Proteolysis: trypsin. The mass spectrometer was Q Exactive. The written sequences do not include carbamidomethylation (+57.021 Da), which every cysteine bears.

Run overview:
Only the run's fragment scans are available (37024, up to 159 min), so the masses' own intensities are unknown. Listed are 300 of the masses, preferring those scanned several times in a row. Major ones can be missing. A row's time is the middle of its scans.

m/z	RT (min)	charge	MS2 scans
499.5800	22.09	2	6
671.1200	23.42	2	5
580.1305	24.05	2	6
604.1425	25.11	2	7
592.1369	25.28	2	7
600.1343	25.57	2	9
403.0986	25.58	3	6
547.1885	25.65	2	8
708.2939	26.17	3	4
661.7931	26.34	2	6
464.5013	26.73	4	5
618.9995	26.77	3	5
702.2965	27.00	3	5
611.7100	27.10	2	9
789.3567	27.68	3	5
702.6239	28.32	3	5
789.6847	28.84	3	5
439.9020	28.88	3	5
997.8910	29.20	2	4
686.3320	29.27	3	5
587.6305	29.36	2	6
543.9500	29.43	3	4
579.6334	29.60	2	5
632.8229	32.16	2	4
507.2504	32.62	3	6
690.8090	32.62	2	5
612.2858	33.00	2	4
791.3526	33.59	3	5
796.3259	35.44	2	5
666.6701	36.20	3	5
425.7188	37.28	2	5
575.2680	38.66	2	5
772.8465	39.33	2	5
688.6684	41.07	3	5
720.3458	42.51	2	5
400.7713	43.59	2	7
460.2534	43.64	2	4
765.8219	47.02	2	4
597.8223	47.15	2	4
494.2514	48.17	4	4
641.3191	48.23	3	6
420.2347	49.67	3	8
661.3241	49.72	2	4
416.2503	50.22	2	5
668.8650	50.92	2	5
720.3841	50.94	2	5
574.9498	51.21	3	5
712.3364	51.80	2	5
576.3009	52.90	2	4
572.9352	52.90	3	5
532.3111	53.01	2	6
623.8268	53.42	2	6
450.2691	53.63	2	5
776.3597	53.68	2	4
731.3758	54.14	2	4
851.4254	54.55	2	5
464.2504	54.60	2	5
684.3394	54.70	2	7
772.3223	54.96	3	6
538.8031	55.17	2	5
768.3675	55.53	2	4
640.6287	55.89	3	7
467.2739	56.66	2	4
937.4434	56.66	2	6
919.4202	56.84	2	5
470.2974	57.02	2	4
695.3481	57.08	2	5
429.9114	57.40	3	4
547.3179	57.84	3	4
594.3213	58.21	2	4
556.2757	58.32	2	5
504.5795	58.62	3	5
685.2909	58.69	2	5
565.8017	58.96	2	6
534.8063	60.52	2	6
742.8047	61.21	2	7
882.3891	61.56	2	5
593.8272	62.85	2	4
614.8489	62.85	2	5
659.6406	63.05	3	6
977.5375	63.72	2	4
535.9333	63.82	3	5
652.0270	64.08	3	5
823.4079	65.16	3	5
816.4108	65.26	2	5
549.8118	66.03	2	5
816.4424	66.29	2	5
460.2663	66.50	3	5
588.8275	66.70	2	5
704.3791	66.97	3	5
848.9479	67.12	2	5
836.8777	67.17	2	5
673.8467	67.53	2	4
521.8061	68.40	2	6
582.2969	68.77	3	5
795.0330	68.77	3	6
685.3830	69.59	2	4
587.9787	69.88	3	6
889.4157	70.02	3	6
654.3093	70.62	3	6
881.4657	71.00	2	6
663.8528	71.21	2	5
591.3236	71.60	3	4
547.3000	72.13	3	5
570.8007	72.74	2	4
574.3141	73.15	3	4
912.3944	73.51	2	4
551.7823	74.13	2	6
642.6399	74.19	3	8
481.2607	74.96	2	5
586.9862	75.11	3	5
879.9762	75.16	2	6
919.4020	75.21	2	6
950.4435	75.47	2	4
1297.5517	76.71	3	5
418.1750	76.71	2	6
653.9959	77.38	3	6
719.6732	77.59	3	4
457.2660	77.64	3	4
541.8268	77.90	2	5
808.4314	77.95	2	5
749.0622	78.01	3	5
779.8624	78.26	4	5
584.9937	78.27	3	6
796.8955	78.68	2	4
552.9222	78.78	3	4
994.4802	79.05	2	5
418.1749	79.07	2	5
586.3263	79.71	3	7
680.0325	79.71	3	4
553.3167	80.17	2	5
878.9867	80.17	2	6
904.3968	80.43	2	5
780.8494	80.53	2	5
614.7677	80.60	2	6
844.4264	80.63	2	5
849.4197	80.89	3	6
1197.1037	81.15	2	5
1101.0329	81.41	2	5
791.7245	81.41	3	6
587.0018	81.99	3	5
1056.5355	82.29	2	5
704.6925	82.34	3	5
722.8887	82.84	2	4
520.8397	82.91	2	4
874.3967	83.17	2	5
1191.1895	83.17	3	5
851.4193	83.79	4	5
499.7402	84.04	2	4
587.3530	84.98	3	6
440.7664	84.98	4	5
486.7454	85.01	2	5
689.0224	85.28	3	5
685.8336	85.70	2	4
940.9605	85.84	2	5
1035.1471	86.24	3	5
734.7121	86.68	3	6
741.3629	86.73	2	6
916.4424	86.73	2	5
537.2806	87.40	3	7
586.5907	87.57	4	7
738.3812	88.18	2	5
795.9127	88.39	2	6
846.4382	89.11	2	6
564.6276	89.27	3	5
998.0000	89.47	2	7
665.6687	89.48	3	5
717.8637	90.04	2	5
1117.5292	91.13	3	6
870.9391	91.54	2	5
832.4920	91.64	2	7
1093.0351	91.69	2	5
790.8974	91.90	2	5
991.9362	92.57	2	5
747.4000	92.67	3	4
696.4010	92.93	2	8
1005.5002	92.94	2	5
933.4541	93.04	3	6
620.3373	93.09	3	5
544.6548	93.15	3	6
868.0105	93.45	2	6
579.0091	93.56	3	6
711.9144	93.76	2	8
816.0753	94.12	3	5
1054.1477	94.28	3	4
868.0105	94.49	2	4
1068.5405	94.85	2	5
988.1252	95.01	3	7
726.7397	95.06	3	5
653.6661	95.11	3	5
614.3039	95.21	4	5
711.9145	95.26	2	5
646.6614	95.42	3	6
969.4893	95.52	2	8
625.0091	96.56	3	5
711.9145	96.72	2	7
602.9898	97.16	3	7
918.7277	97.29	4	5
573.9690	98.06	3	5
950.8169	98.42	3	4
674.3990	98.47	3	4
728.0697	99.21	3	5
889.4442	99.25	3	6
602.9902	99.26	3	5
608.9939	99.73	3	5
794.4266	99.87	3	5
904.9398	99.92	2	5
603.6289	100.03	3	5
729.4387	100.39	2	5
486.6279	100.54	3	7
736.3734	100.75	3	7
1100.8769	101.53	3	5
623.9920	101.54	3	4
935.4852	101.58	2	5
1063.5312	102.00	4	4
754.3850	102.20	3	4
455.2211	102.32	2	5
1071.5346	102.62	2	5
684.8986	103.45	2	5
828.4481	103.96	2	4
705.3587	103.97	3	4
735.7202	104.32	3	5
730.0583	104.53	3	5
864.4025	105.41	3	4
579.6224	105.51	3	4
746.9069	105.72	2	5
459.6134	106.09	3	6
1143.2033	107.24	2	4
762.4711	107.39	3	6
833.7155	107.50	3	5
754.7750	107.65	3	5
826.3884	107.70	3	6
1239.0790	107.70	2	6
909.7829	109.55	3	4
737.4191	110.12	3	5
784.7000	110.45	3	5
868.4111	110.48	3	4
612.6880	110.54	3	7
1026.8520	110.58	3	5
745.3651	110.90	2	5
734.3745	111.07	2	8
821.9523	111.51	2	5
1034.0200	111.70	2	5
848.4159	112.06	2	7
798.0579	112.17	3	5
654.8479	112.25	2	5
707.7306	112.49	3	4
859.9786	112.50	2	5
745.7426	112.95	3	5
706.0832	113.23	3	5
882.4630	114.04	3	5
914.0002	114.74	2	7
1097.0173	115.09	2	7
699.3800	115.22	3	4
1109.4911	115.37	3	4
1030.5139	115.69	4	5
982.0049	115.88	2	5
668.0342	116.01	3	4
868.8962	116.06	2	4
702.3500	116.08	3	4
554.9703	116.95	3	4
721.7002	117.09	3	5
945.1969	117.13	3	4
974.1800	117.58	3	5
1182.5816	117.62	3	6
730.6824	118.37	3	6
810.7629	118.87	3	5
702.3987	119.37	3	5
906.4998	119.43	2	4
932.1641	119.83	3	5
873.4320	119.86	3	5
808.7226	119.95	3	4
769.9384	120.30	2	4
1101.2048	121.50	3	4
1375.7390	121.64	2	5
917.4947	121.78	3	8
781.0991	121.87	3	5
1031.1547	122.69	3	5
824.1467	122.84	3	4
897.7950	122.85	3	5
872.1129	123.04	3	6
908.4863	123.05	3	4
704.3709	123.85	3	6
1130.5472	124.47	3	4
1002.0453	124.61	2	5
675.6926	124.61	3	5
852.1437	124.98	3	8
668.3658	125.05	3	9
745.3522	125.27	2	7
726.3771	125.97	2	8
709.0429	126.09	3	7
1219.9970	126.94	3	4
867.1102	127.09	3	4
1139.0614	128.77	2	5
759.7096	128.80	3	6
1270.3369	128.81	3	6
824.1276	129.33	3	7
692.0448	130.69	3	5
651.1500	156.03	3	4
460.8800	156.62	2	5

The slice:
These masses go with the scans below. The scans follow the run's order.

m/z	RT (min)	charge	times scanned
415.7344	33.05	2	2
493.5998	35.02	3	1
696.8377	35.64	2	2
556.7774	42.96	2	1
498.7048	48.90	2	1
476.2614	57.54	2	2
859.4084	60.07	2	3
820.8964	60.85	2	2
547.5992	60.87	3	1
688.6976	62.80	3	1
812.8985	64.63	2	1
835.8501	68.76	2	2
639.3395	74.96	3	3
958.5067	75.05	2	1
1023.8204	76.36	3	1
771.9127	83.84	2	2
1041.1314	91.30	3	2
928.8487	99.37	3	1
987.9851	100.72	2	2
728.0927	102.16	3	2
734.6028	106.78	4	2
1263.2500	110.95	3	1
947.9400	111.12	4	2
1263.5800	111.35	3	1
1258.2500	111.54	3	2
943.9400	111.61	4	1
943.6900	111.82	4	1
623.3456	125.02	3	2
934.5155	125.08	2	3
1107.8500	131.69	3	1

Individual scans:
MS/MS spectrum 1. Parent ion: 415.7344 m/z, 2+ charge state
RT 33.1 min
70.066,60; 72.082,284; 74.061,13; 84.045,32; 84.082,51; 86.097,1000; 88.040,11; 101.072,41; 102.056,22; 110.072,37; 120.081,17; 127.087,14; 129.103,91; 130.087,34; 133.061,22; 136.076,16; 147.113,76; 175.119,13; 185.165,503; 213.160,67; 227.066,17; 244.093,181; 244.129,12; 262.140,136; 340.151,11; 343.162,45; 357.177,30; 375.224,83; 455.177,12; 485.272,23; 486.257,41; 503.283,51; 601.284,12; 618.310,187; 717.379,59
Fragment assignments: 147.113 y(1), 262.140 y(2), 375.224 y(3), 503.283 y(4), 618.310 y(5), 717.379 y(6), 213.160 b(2), 129.103 y(1)-H2O, 130.087 y(1)-NH3, 244.129 y(2)-H2O, 485.272 y(4)-H2O, 486.257 y(4)-NH3, 601.284 y(5)-NH3, 185.165 a(2), 244.093 int(DQ), 343.162 int(VDQ), 357.177 int(DQI), 72.082 imm V, 84.045 imm Q-NH3, 84.082 imm K-NH3, 86.097 imm L/I, 88.040 imm D, 101.072 imm Q
Possible identities:
1. LVDQIDK - very strong

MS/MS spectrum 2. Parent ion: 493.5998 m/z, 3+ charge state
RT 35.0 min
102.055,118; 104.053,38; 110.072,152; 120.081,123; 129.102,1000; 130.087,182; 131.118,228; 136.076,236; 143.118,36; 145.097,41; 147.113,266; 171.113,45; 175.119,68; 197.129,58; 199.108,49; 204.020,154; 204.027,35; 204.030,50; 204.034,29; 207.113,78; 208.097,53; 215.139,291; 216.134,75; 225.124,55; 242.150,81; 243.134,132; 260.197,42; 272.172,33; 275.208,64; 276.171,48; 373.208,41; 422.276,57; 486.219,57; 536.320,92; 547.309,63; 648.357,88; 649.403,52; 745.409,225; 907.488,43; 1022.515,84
Fragment assignments: 147.113 y(1), 275.208 y(2), 422.276 y(3), 536.320 y(4), 649.403 y(5), 907.488 y(7), 1022.515 y(8), 242.150 b(2), 129.102 y(1)-H2O, 130.087 y(1)-NH3, 225.124 b(2)-NH3, 486.219 int(EELN), 102.055 imm E, 120.081 imm F
Possible identities:
1. LQSKDEELNFKK - very strong

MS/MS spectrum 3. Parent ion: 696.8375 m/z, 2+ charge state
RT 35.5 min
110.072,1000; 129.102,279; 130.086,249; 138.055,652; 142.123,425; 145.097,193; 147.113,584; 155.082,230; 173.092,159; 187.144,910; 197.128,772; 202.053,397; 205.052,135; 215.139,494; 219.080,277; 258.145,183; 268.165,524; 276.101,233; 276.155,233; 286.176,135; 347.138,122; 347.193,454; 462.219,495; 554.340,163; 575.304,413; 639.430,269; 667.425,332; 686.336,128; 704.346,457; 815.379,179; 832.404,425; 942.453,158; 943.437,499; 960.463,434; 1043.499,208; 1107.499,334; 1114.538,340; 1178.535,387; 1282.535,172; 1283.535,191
Fragment assignments: 147.113 y(1), 276.155 y(2), 347.193 y(3), 462.219 y(4), 575.304 y(5), 704.346 y(6), 832.404 y(7), 960.463 y(8), 1107.499 y(9), 1178.535 y(10), 215.139 b(2), 286.176 b(3), 129.102 y(1)-H2O, 130.086 y(1)-NH3, 258.145 y(2)-H2O, 686.336 y(6)-H2O, 815.379 y(7)-NH3, 942.453 y(8)-H2O, 943.437 y(8)-NH3, 1043.499 y(9)-CH4SO, 1114.538 y(10)-CH4SO, 197.128 b(2)-H2O, 268.165 b(3)-H2O, 187.144 a(2), 145.097 int(TA-CO), 155.082 int(TA-H2O), 173.092 int(TA), 219.080 int(AM[Oxidation]), 276.101 int(M[Oxidation]Q), 347.138 int(AM[Oxidation]Q)
Possible identities:
1. ITAM[Oxidation]QQELDAEK - very strong

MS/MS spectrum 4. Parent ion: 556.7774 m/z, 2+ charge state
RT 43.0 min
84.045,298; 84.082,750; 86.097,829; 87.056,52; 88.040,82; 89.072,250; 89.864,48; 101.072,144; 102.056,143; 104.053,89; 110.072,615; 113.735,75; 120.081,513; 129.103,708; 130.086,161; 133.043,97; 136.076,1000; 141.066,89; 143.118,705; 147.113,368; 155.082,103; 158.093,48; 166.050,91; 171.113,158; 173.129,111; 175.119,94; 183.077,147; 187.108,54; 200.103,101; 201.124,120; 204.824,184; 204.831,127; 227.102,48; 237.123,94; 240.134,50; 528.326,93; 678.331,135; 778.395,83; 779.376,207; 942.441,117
Fragment assignments: 147.113 y(1), 678.331 y(6), 779.376 y(7), 942.441 y(8), 171.113 b(2), 129.103 y(1)-H2O, 130.086 y(1)-NH3, 143.118 a(2), 173.129 int(SL-CO), 201.124 int(SL), 84.045 imm E-H2O, 84.082 imm K-NH3, 86.097 imm L/I, 88.040 imm D, 102.056 imm E, 136.076 imm Y
Possible identities:
1. GIYTSDSLEK - strong

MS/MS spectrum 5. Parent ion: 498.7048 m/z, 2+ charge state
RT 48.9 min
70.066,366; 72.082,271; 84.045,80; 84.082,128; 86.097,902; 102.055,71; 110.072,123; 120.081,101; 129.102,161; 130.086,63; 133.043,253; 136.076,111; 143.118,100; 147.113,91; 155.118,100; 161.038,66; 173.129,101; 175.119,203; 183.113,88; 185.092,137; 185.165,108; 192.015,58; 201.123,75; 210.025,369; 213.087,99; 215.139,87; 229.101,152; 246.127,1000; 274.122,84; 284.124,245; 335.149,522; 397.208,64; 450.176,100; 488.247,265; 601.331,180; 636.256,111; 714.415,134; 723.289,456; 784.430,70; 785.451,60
Fragment assignments: 175.119 y(1), 335.149 y(2), 450.176 y(3), 636.256 y(4), 723.289 y(5), 274.122 b(2), 133.043 a(1), 246.127 a(2), 173.129 int(LS-CO), 183.113 int(LS-H2O), 201.123 int(LS), 86.097 imm L/I
Possible identities:
1. CLSWDCR - very strong

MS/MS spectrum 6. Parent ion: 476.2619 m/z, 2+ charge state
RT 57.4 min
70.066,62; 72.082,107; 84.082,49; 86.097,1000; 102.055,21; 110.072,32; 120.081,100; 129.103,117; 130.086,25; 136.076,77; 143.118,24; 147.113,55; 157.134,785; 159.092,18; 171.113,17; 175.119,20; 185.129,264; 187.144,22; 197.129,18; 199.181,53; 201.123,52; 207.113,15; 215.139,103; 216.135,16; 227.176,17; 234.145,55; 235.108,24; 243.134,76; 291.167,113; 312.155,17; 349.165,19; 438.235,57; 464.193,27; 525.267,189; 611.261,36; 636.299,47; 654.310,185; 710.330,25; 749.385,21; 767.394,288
Fragment assignments: 147.113 y(1), 234.145 y(2), 291.167 y(3), 438.235 y(4), 525.267 y(5), 654.310 y(6), 767.394 y(7), 185.129 b(2), 129.103 y(1)-H2O, 130.086 y(1)-NH3, 216.135 y(2)-H2O, 636.299 y(6)-H2O, 749.385 y(7)-H2O, 157.134 a(2), 199.181 int(LL-CO), 207.113 int(SF-CO), 215.139 int(LE-CO), 227.176 int(LL), 235.108 int(SF), 243.134 int(LE), 84.082 imm K-NH3, 86.097 imm L/I, 102.055 imm E, 120.081 imm F
Possible identities:
1. ALLESFGSK - very strong

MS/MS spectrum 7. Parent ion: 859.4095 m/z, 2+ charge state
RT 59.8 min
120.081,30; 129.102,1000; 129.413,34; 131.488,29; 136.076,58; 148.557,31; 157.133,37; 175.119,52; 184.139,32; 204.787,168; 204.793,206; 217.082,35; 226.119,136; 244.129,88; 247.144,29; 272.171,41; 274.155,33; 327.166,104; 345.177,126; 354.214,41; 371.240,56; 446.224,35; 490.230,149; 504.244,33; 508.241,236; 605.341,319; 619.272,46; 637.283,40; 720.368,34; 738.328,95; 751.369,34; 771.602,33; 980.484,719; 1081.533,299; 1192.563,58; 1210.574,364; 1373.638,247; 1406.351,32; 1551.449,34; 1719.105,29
Fragment assignments: 175.119 y(1), 371.240 y(3), 605.341 y(5), 720.368 y(6), 980.484 y(8), 1081.533 y(9), 1210.574 y(10), 1373.638 y(11), 751.369 y(12)(2+), 217.082 b(2), 345.177 b(3), 508.241 b(4), 637.283 b(5), 738.328 b(6), 354.214 y(3)-NH3, 1192.563 y(10)-H2O, 327.166 b(3)-H2O, 490.230 b(4)-H2O, 619.272 b(5)-H2O, 244.129 int(DK), 120.081 imm F, 136.076 imm Y
Possible identities:
1. TDKYETPYDSFPVR - very strong

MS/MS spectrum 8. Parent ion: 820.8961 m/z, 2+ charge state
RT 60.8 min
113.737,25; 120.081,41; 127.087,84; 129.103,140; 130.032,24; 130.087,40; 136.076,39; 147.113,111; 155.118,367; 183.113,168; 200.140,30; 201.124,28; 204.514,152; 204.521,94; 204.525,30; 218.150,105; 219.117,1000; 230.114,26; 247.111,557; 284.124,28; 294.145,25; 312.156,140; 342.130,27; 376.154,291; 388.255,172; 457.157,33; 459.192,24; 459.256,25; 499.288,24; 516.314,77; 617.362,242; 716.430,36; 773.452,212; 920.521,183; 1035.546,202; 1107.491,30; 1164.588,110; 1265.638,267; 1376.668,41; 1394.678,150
Fragment assignments: 147.113 y(1), 218.150 y(2), 388.255 y(4), 516.314 y(5), 617.362 y(6), 716.430 y(7), 773.452 y(8), 920.521 y(9), 1035.546 y(10), 1164.588 y(11), 1265.638 y(12), 1394.678 y(13), 247.111 b(2), 376.154 b(3), 129.103 y(1)-H2O, 130.087 y(1)-NH3, 200.140 y(2)-H2O, 201.124 y(2)-NH3, 499.288 y(5)-NH3, 1376.668 y(13)-H2O, 183.113 b(2)-CH4SO, 312.156 b(3)-CH4SO, 459.192 b(4)-H2O, 219.117 a(2), 230.114 int(TQ), 120.081 imm F
Possible identities:
1. M[Oxidation]VETEDFGVTQGLAK - very strong

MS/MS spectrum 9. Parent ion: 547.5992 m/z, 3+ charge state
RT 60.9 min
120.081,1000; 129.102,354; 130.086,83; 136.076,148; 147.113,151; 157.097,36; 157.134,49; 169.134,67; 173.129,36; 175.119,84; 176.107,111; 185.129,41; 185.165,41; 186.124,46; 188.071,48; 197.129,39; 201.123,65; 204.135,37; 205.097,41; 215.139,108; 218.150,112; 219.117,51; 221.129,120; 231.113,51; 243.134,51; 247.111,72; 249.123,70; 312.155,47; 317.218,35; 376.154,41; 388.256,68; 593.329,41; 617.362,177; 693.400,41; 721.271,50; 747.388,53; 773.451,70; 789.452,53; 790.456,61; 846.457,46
Same neutral mass as scan 8, at another charge and at about the same time. The peaks in common include scan 8's b(2), b(3), y(1), y(2), y(4), y(6) and y(8).
Fragment assignments: 147.113 y(1), 218.150 y(2), 388.256 y(4), 617.362 y(6), 773.451 y(8), 247.111 b(2), 376.154 b(3), 721.271 b(6), 129.102 y(1)-H2O, 130.086 y(1)-NH3, 201.123 y(2)-NH3, 312.155 b(3)-CH4SO, 219.117 a(2), 157.097 int(GV), 157.134 int(LA-CO), 185.129 int(LA), 205.097 int(FG), 120.081 imm F
Possible identities:
1. M[Oxidation]VETEDFGVTQGLAK - very strong

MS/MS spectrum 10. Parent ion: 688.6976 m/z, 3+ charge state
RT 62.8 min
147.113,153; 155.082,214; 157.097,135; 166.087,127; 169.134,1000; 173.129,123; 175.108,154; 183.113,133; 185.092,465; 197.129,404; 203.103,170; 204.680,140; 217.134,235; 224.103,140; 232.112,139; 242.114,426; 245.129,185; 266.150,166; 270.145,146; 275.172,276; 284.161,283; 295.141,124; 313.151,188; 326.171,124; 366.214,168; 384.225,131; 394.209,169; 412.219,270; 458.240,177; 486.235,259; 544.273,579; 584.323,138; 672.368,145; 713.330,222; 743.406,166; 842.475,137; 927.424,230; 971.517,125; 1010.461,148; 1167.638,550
Fragment assignments: 147.113 y(1), 275.172 y(3), 544.273 y(6), 672.368 y(7), 743.406 y(8), 842.475 y(9), 971.517 y(10), 1167.638 y(12), 584.323 y(12)(2+), 313.151 b(4), 412.219 b(5), 295.141 b(4)-H2O, 394.209 b(5)-H2O, 384.225 a(5), 224.103 int(GSP-H2O), 242.114 int(GSP), 266.150 int(SPV-H2O), 284.161 int(SPV), 326.171 int(PVE), 486.235 int(PGSPF)
Possible identities:
1. AGSPVPGSPFPVEVAKPGDAGK - strong

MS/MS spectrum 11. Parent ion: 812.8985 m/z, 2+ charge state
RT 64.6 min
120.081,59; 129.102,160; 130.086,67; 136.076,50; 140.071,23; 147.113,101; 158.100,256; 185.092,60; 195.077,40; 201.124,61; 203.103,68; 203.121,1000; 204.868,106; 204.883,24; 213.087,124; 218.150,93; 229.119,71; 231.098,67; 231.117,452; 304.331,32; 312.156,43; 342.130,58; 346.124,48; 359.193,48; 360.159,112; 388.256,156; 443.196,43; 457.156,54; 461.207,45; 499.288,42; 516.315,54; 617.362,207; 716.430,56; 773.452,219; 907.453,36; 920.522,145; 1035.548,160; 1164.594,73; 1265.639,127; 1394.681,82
Compared with scan 9, the neutral mass is about 15.99 Da lighter. Shared peaks include scan 9's y(1), y(2), y(4), y(6) and y(8). Shifted by that mass: that scan's b(2) to 231.117, b(3) to 360.159.
Fragment assignments: 147.113 y(1), 218.150 y(2), 388.256 y(4), 516.315 y(5), 617.362 y(6), 716.430 y(7), 773.452 y(8), 920.522 y(9), 1035.548 y(10), 1164.594 y(11), 1265.639 y(12), 1394.681 y(13), 231.117 b(2), 360.159 b(3), 461.207 b(4), 129.102 y(1)-H2O, 130.086 y(1)-NH3, 201.124 y(2)-NH3, 499.288 y(5)-NH3, 443.196 b(4)-H2O, 203.121 a(2), 203.103 int(ET-CO), 213.087 int(ET-H2O), 229.119 int(VE), 231.098 int(ET), 346.124 int(TED), 120.081 imm F
Possible identities:
1. MVETEDFGVTQGLAK - very strong

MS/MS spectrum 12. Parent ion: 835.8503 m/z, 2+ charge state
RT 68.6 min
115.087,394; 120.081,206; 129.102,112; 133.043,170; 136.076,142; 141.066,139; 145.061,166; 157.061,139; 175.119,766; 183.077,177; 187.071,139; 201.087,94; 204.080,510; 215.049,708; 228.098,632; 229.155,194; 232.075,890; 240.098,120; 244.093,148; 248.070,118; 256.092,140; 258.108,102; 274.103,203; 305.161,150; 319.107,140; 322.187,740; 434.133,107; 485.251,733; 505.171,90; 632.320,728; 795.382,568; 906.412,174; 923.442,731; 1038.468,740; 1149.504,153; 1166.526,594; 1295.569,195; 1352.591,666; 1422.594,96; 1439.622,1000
Fragment assignments: 175.119 y(1), 322.187 y(2), 485.251 y(3), 632.320 y(4), 795.382 y(5), 923.442 y(6), 1038.468 y(7), 1166.526 y(8), 1295.569 y(9), 1352.591 y(10), 1439.622 y(11), 232.075 b(2), 319.107 b(3), 505.171 b(5), 305.161 y(2)-NH3, 906.412 y(6)-NH3, 1149.504 y(8)-NH3, 1422.594 y(11)-NH3, 204.080 a(2), 145.061 int(SG), 187.071 int(GE), 240.098 int(EQ-H2O), 244.093 int(QD), 248.070 int(CS), 256.092 int(SGE-H2O), 258.108 int(EQ), 274.103 int(SGE), 434.133 int(CSGE), 120.081 imm F, 133.043 imm C(cam), 136.076 imm Y
Possible identities:
1. ACSGEQDQYFYFR - very strong

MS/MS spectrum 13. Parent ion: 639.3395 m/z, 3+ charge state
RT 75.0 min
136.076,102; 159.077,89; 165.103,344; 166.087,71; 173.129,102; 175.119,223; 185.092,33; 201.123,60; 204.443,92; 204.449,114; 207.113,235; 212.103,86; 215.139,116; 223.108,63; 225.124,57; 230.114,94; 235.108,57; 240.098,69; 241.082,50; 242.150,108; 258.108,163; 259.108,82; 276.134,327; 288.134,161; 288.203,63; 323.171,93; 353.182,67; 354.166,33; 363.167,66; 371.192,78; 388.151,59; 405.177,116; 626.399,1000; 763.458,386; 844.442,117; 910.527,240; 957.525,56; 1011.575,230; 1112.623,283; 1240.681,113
Fragment assignments: 175.119 y(1), 288.203 y(2), 626.399 y(5), 763.458 y(6), 910.527 y(7), 1011.575 y(8), 1112.623 y(9), 1240.681 y(10), 159.077 b(2), 288.134 b(3)-H2O, 207.113 int(SF-CO), 212.103 int(QT-H2O), 230.114 int(QT), 235.108 int(SF), 240.098 int(QE-H2O), 242.150 int(IQ), 258.108 int(QE), 276.134 int(FQ), 353.182 int(QEI-H2O), 363.167 int(SFQ), 371.192 int(QEI), 405.177 int(FQE)
Possible identities:
1. ASFQEIQTTFHPQILR - very strong

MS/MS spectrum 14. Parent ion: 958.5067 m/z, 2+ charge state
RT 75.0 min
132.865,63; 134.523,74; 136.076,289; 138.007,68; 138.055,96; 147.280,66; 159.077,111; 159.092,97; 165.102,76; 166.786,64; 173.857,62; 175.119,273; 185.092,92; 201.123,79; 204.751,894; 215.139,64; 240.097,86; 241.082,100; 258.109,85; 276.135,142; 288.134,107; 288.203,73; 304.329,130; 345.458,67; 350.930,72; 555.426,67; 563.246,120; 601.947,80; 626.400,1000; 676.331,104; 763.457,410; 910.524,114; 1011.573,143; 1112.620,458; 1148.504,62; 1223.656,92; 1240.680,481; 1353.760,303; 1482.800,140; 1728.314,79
Same neutral mass as scan 13, in a different charge state and at about the same time. Shared peaks include that scan's y(1), y(2), y(5), y(6), y(7), y(8), y(9) and y(10).
Fragment assignments: 175.119 y(1), 288.203 y(2), 626.400 y(5), 763.457 y(6), 910.524 y(7), 1011.573 y(8), 1112.620 y(9), 1240.680 y(10), 1353.760 y(11), 1482.800 y(12), 159.077 b(2), 563.246 b(5), 676.331 b(6), 1223.656 y(10)-NH3, 288.134 b(3)-H2O, 240.097 int(QE-H2O), 258.109 int(QE), 276.135 int(FQ)
Possible identities:
1. ASFQEIQTTFHPQILR - very strong

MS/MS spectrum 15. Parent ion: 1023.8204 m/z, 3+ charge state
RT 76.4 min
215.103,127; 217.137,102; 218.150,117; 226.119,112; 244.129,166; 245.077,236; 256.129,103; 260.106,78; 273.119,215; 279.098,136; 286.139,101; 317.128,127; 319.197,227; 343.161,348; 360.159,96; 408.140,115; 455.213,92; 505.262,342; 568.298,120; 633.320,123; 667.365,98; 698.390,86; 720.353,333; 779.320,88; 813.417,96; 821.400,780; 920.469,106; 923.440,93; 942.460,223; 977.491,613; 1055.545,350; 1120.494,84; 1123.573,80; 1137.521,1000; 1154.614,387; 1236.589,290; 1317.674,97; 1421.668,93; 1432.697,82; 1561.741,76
Fragment assignments: 218.150 y(2), 319.197 y(3), 505.262 y(5), 633.320 y(6), 720.353 y(7), 821.400 y(8), 920.469 y(9), 977.491 y(10), 1137.521 y(11), 1236.589 y(12), 1421.668 y(14), 360.159 b(3), 698.390 b(6), 813.417 b(7), 942.460 b(8), 1055.545 b(9), 1154.614 b(10), 1317.674 b(11), 1432.697 b(12), 1561.741 b(13), 244.129 y(5)-H2O(2+), 1120.494 y(11)-NH3, 217.137 a(2), 245.077 int(DE), 260.106 int(VC), 273.119 int(SGQ), 279.098 int(YD), 317.128 int(VCG), 408.140 int(YDE), 455.213 int(PIDE), 568.298 int(PIDEI), 667.365 int(PIDEIV)
Possible identities:
1. MLDKPIDEIVYDESGQVCGVTSQGETAK - very strong

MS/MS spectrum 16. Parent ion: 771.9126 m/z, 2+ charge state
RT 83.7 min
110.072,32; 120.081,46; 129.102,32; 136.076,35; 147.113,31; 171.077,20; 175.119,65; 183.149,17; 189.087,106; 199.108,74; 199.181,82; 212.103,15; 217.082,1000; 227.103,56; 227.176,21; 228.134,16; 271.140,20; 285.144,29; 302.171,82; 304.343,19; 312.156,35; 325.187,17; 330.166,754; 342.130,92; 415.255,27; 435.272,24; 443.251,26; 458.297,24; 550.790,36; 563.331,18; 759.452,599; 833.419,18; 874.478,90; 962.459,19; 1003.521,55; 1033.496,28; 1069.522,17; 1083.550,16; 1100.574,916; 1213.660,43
Fragment assignments: 175.119 y(1), 435.272 y(3), 563.331 y(4), 759.452 y(6), 874.478 y(7), 1003.521 y(8), 1100.574 y(9), 550.790 y(9)(2+), 1213.660 y(10), 217.082 b(2), 330.166 b(3), 443.251 b(4), 1083.550 y(9)-NH3, 312.156 b(3)-H2O, 189.087 a(2), 302.171 a(3), 415.255 a(4), 199.108 int(PE-CO), 199.181 int(II-CO), 227.103 int(PE), 227.176 int(II), 228.134 int(VQ), 325.187 int(PVQ), 342.130 int(PEN[Deamidated]), 120.081 imm F
Possible identities:
1. SEIIPEN[Deamidated]PVQFIR - very strong

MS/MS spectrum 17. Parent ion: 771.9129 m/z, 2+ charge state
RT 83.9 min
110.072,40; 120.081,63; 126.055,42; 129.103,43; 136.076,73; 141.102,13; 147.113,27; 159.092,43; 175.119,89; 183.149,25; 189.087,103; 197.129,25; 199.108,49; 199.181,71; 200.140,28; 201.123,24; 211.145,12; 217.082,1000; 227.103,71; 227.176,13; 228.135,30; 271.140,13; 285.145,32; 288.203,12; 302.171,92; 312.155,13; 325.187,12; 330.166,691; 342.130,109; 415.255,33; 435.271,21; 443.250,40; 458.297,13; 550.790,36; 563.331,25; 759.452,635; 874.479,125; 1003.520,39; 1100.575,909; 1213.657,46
Same precursor as scan 16 and at about the same time. The peaks in common include that scan's y(3), y(4), y(6), y(7), y(8), y(9), y(9)(2+) and y(10).
Fragment assignments: 175.119 y(1), 288.203 y(2), 435.271 y(3), 563.331 y(4), 759.452 y(6), 874.479 y(7), 1003.520 y(8), 1100.575 y(9), 550.790 y(9)(2+), 1213.657 y(10), 217.082 b(2), 330.166 b(3), 443.250 b(4), 312.155 b(3)-H2O, 189.087 a(2), 302.171 a(3), 415.255 a(4), 183.149 int(IP-CO), 197.129 int(PV), 199.108 int(PE-CO), 199.181 int(II-CO), 200.140 int(VQ-CO), 211.145 int(IP), 227.103 int(PE), 227.176 int(II), 228.135 int(VQ), 325.187 int(PVQ), 342.130 int(PEN[Deamidated]), 120.081 imm F
Possible identities:
1. SEIIPEN[Deamidated]PVQFIR - very strong

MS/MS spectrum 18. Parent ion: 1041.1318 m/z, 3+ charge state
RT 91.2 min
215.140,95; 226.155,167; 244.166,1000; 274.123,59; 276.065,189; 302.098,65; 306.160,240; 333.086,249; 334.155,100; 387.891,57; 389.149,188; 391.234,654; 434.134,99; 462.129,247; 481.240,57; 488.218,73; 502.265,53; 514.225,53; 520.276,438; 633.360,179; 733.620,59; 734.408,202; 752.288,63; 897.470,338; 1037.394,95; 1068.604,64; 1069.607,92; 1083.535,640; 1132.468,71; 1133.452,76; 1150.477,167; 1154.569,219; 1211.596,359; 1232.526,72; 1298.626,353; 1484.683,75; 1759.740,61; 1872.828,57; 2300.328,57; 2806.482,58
Fragment assignments: 244.166 y(2), 391.234 y(3), 520.276 y(4), 633.360 y(5), 734.408 y(6), 897.470 y(7), 1083.535 y(9), 1154.569 y(10), 1211.596 y(11), 1298.626 y(12), 1484.683 y(14), 1759.740 y(16), 1872.828 y(17), 334.155 b(2), 752.288 b(6), 1037.394 b(9), 1150.477 b(10), 226.155 y(2)-H2O, 502.265 y(4)-H2O, 1132.468 b(10)-H2O, 1133.452 b(10)-NH3, 1232.526 b(11)-NH3, 306.160 a(2), 215.140 int(TI), 274.123 int(LC), 276.065 int(CD), 302.098 int(DGE), 333.086 int(CDG), 389.149 int(LCD), 462.129 int(CDGE), 488.218 int(VLCD)
Possible identities:
1. FWSTDDGNNIVLCDGESGAGEYTIEFPK - very strong

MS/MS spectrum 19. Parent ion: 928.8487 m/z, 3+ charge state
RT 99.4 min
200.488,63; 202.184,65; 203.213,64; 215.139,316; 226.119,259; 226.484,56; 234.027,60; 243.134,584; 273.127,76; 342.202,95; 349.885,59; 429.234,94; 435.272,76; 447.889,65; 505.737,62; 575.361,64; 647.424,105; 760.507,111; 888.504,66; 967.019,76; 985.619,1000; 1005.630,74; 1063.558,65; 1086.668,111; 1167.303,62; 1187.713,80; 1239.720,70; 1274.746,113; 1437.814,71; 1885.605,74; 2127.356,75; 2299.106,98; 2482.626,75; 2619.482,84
Fragment assignments: 435.272 y(3), 647.424 y(5), 760.507 y(6), 985.619 y(8), 1086.668 y(9), 1187.713 y(10), 1274.746 y(11), 1437.814 y(12), 243.134 b(2), 342.202 b(3), 429.234 b(4), 215.139 a(2), 226.119 int(PQ)
Possible identities:
1. LEVSPTGTHVAAIAYSTTPQIVLLFR - strong

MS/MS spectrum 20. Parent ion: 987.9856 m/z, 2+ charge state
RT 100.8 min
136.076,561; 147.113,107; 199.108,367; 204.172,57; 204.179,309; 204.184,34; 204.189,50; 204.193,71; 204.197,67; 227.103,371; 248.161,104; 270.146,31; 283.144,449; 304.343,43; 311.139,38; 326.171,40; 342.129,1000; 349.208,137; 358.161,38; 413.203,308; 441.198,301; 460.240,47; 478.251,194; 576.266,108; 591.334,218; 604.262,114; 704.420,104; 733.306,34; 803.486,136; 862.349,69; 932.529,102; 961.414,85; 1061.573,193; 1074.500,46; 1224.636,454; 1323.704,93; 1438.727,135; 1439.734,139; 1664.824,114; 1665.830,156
Fragment assignments: 147.113 y(1), 248.161 y(2), 349.208 y(3), 478.251 y(4), 591.334 y(5), 704.420 y(6), 803.486 y(7), 932.529 y(8), 1061.573 y(9), 1224.636 y(10), 1323.704 y(11), 1438.727 y(12), 1664.824 y(14), 311.139 b(2), 460.240 y(4)-H2O, 283.144 a(2), 199.108 int(PE-CO), 227.103 int(PE), 342.129 int(PED), 358.161 int(EEV), 441.198 int(PEDV), 604.262 int(PEDVY), 733.306 int(PEDVYE), 136.076 imm Y, 1439.734 y(12) M+1, 1665.830 y(14) M+1
Possible identities:
1. FYPEDVYEEVILETTK - very strong

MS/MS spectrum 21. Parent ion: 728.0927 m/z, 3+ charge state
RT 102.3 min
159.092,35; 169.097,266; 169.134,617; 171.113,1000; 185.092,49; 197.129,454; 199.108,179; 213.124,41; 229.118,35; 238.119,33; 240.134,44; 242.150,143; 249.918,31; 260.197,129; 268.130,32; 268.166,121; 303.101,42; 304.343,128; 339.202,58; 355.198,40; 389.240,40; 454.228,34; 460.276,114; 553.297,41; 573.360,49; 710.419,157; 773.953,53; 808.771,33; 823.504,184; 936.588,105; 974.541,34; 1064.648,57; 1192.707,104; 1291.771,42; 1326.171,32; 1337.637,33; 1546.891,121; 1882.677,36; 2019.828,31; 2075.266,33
Fragment assignments: 260.197 y(2), 389.240 y(3), 460.276 y(4), 573.360 y(5), 710.419 y(6), 823.504 y(7), 936.588 y(8), 1064.648 y(9), 1192.707 y(10), 1291.771 y(11), 1546.891 y(14), 773.953 y(14)(2+), 171.113 b(2), 242.150 b(3), 339.202 b(4), 169.097 int(AP), 169.134 int(PV-CO), 185.092 int(PS), 197.129 int(PV), 199.108 int(PT), 240.134 int(AAP), 268.166 int(APV), 355.198 int(PSAV), 454.228 int(PTPSA), 553.297 int(PTPSAV)
Possible identities:
1. VAAPVPTPSAVQQLLHLAEIK - very strong

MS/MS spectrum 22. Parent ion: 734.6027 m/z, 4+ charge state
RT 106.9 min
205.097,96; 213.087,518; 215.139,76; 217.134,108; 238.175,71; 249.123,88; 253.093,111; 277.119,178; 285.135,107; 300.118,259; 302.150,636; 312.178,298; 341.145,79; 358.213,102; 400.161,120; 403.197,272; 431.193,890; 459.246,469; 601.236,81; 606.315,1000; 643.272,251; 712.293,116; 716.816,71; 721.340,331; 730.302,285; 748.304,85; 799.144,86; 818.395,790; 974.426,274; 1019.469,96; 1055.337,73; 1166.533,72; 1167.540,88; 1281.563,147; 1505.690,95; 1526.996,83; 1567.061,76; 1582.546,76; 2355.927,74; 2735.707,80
Fragment assignments: 312.178 y(2), 459.246 y(3), 606.315 y(4), 721.340 y(5), 818.395 y(6), 1019.469 y(8), 1166.533 y(9), 1281.563 y(10), 300.118 int(PDS), 302.150 int(PGF), 358.213 int(PFL), 400.161 int(FHD), 431.193 int(PGFE), 643.272 int(PGFEPD), 1167.540 y(9) M+1
Possible identities:
1. ALPGFEPDSPFLVFHDFSNPDFFHR - strong

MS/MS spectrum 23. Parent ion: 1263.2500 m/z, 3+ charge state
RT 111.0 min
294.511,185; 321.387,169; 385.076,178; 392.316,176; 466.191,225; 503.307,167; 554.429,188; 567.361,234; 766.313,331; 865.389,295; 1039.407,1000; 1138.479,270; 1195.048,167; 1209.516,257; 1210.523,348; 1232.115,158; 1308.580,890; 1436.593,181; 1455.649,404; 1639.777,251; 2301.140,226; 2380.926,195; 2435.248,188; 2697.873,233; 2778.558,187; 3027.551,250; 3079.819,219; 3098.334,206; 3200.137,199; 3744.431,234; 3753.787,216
Fragment assignments: 466.191 y(3), 766.313 y(5), 1039.407 y(8), 1138.479 y(9), 1209.516 y(10), 1308.580 y(11), 1455.649 y(12), 1639.777 y(14), 1210.523 b(12)
Possible identities:
1. MDVPP[Oxidation]GAPCPTAPEQPNCLVALFVAVGTDYHCMR isolated at M+1 - moderate
2. M[Oxidation]DVPPGAPCPTAPEQPNCLVALFVAVGTDYHCMR isolated at M+1 - very weak
The doubt is over which residue is modified.

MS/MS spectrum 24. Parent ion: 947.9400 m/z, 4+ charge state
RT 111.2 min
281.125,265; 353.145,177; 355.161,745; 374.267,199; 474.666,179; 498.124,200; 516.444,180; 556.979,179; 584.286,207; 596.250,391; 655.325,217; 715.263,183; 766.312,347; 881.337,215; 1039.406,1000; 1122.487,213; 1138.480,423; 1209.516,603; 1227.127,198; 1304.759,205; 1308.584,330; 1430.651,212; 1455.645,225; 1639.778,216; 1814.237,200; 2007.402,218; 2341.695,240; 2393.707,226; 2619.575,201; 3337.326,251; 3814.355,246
Fragment assignments: 766.312 y(5), 881.337 y(6), 1039.406 y(8), 1138.480 y(9), 1209.516 y(10), 1308.584 y(11), 1455.645 y(12), 1639.778 y(14), 596.250 y(10)-H2O(2+), 355.161 int(PEQ), 584.286 int(PNCLV), 655.325 int(PNCLVA)
Possible identities:
1. MDVPP[Oxidation]GAPCPTAPEQPNCLVALFVAVGTDYHCMR isolated at M+2 - weak
2. M[Oxidation]DVPPGAPCPTAPEQPNCLVALFVAVGTDYHCMR isolated at M+2 - very weak
The doubt is over which residue is modified.

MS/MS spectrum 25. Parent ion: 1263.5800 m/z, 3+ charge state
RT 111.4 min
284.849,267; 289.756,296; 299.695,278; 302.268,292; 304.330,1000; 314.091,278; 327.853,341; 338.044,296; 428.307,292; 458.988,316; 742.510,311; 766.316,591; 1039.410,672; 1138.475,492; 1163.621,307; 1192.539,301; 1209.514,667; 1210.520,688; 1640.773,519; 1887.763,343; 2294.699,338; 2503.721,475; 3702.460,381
Fragment assignments: 766.316 y(5), 1039.410 y(8), 1138.475 y(9), 1209.514 y(10), 1210.520 b(12)
Possible identities:
1. MDVPP[Oxidation]GAPCPTAPEQPNCLVALFVAVGTDYHCMR isolated at M+2 - weak
2. M[Oxidation]DVPPGAPCPTAPEQPNCLVALFVAVGTDYHCMR isolated at M+2 - very weak
The doubt is over which residue is modified.

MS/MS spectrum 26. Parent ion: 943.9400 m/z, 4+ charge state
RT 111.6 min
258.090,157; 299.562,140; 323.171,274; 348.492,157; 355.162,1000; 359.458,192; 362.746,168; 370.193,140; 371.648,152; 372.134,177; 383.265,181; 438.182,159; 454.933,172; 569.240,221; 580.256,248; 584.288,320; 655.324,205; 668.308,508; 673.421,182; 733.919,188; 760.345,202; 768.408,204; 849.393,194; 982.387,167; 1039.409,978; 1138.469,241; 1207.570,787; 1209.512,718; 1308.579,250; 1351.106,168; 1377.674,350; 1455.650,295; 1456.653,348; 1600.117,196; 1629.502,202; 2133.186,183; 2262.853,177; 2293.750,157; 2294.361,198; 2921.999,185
Fragment assignments: 982.387 y(7), 1039.409 y(8), 1138.469 y(9), 1209.512 y(10), 1308.579 y(11), 1455.650 y(12), 668.308 b(7), 323.171 int(PPGA), 355.162 int(PEQ), 372.134 int(PNC), 580.256 int(PPGAPC), 584.288 int(PNCLV), 655.324 int(PNCLVA), 1456.653 y(12) M+1
Possible identities:
1. MDVPPGAPCPTAPEQPNCLVALFVAVGTDYHCMR isolated at M+2 - weak

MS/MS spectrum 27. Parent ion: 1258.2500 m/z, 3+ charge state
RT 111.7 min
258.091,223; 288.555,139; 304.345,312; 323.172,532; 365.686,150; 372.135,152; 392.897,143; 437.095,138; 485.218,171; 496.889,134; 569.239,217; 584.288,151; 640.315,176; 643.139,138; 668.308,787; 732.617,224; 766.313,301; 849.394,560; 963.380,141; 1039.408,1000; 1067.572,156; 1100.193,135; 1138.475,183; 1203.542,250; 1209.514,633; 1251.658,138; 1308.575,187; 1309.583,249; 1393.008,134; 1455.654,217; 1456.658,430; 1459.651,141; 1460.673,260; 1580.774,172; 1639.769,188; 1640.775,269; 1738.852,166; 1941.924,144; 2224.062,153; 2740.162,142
Fragment assignments: 766.313 y(5), 1039.408 y(8), 1138.475 y(9), 1209.514 y(10), 1308.575 y(11), 1455.654 y(12), 1639.769 y(14), 1738.852 y(15), 668.308 b(7), 640.315 a(7), 323.172 int(PPGA), 372.135 int(PNC), 485.218 int(PNCL), 584.288 int(PNCLV), 1309.583 y(11) M+1, 1456.658 y(12) M+1, 1640.775 y(14) M+1
Possible identities:
1. MDVPPGAPCPTAPEQPNCLVALFVAVGTDYHCMR isolated at M+2 - strong

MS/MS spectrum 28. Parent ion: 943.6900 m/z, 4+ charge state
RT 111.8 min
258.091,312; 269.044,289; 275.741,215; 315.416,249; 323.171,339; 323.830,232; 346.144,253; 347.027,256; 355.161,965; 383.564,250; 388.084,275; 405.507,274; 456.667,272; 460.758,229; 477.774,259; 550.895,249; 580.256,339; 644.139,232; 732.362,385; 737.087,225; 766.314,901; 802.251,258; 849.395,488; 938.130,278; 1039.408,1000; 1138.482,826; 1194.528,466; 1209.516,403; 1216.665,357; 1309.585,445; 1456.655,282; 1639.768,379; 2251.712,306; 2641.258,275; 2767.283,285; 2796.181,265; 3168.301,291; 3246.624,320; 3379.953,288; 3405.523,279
Fragment assignments: 766.314 y(5), 1039.408 y(8), 1138.482 y(9), 1209.516 y(10), 1639.768 y(14), 346.144 b(3), 1194.528 b(12), 323.171 int(PPGA), 355.161 int(PEQ), 580.256 int(PPGAPC)
Possible identities:
1. MDVPPGAPCPTAPEQPNCLVALFVAVGTDYHCMR isolated at M+1 - weak

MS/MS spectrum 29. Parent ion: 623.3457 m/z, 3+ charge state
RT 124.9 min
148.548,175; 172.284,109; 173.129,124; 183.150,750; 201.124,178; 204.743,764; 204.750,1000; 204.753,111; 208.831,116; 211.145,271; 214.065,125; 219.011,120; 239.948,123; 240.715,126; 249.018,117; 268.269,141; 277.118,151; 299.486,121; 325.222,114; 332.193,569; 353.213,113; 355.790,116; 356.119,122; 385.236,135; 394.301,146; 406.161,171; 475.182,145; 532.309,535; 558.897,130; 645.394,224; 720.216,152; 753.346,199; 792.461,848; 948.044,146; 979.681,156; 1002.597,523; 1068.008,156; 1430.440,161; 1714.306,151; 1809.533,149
Fragment assignments: 332.193 y(3), 532.309 y(5), 645.394 y(6), 792.461 y(7), 1002.597 y(9), 201.124 b(2), 753.346 b(6), 173.129 a(2), 406.161 int(FEE)
Possible identities:
1. ISFEEFLPIFLSIGQK - strong

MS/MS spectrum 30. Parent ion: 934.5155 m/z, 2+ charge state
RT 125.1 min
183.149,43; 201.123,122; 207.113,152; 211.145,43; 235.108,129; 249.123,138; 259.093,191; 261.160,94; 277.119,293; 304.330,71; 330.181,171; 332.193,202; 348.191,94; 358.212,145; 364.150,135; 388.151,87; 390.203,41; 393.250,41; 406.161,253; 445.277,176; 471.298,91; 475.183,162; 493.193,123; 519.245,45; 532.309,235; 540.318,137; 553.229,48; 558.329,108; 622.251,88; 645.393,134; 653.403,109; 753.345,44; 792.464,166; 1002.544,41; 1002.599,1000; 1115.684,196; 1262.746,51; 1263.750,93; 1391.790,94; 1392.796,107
The same neutral mass as scan 29, in a different charge state and at about the same time. The peaks in common include that scan's b(2), b(6), y(3), y(5), y(6), y(7) and y(9).
Fragment assignments: 332.193 y(3), 445.277 y(4), 532.309 y(5), 645.393 y(6), 792.464 y(7), 1002.599 y(9), 1115.684 y(10), 1262.746 y(11), 1391.790 y(12), 201.123 b(2), 348.191 b(3), 753.345 b(6), 330.181 b(3)-H2O, 183.149 int(LP-CO), 207.113 int(SF-CO), 211.145 int(LP), 235.108 int(SF), 249.123 int(FE-CO), 259.093 int(EE), 261.160 int(FL), 277.119 int(FE), 358.212 int(FLP), 364.150 int(SFE), 388.151 int(FEE-H2O), 390.203 int(EFL), 406.161 int(FEE), 471.298 int(FLPI), 493.193 int(SFEE), 519.245 int(EEFL), 553.229 int(FEEF), 558.329 int(PIFLS), 1392.796 y(12) M+1
Possible identities:
1. ISFEEFLPIFLSIGQK - very strong

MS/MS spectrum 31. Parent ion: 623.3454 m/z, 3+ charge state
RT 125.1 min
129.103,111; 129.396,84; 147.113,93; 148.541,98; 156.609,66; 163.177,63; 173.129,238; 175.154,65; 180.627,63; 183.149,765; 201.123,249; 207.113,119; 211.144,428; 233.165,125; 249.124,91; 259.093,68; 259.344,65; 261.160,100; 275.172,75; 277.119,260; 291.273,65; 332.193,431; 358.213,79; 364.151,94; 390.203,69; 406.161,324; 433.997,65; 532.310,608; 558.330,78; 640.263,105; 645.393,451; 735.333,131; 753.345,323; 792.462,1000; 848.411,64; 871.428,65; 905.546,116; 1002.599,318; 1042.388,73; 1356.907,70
Same precursor as scan 29 and at about the same time. Shared peaks include that scan's b(2), b(6), y(3), y(5), y(6), y(7) and y(9).
Fragment assignments: 147.113 y(1), 275.172 y(2), 332.193 y(3), 532.310 y(5), 645.393 y(6), 792.462 y(7), 905.546 y(8), 1002.599 y(9), 201.123 b(2), 753.345 b(6), 129.103 y(1)-H2O, 735.333 b(6)-H2O, 848.411 b(7)-H2O, 173.129 a(2), 183.149 int(LP-CO), 211.144 int(LP), 233.165 int(FL-CO), 249.124 int(FE-CO), 259.093 int(EE), 261.160 int(FL), 277.119 int(FE), 358.213 int(FLP), 364.151 int(SFE), 390.203 int(EFL), 406.161 int(FEE), 558.330 int(PIFLS)
Possible identities:
1. ISFEEFLPIFLSIGQK - very strong

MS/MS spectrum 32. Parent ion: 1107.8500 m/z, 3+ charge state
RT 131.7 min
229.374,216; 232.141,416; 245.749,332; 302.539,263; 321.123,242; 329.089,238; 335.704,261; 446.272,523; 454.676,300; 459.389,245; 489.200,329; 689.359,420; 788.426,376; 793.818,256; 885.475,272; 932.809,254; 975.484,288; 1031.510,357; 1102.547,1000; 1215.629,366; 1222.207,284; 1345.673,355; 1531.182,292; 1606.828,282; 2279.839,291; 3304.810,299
Fragment assignments: 232.141 y(2), 446.272 y(4), 689.359 y(6), 788.426 y(7), 1031.510 y(9), 1102.547 y(10), 1215.629 y(11), 489.200 int(DMLE)
Possible identities:
1. VNIDEIEDLQDDMSDMLEIANEVQDTLGR isolated at M+1 - strong

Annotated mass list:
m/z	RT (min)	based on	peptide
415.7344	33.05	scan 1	LVDQIDK
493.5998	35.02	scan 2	LQSKDEELNFKK
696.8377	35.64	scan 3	ITAM[Oxidation]QQELDAEK
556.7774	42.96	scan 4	GIYTSDSLEK
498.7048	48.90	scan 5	CLSWDCR
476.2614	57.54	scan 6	ALLESFGSK
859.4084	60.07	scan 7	TDKYETPYDSFPVR
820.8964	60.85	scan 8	M[Oxidation]VETEDFGVTQGLAK
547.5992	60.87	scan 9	M[Oxidation]VETEDFGVTQGLAK
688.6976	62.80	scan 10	AGSPVPGSPFPVEVAKPGDAGK
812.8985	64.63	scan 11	MVETEDFGVTQGLAK
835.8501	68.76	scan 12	ACSGEQDQYFYFR
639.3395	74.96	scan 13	ASFQEIQTTFHPQILR
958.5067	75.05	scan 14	ASFQEIQTTFHPQILR
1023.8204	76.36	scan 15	MLDKPIDEIVYDESGQVCGVTSQGETAK
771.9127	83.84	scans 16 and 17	SEIIPEN[Deamidated]PVQFIR
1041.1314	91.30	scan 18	FWSTDDGNNIVLCDGESGAGEYTIEFPK
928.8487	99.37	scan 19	LEVSPTGTHVAAIAYSTTPQIVLLFR
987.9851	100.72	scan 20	FYPEDVYEEVILETTK
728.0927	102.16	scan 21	VAAPVPTPSAVQQLLHLAEIK
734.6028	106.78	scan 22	ALPGFEPDSPFLVFHDFSNPDFFHR
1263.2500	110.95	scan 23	MDVPP[Oxidation]GAPCPTAPEQPNCLVALFVAVGTDYHCMR isolated at M+1 (uncertain)
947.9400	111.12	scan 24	MDVPP[Oxidation]GAPCPTAPEQPNCLVALFVAVGTDYHCMR isolated at M+2 (only a guess)
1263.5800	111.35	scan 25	MDVPP[Oxidation]GAPCPTAPEQPNCLVALFVAVGTDYHCMR isolated at M+2 (only a guess)
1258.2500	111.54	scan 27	MDVPPGAPCPTAPEQPNCLVALFVAVGTDYHCMR isolated at M+2
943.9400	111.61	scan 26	MDVPPGAPCPTAPEQPNCLVALFVAVGTDYHCMR isolated at M+2 (uncertain)
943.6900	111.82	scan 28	MDVPPGAPCPTAPEQPNCLVALFVAVGTDYHCMR isolated at M+1 (uncertain)
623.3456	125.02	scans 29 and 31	ISFEEFLPIFLSIGQK
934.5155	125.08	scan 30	ISFEEFLPIFLSIGQK
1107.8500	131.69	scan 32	VNIDEIEDLQDDMSDMLEIANEVQDTLGR isolated at M+1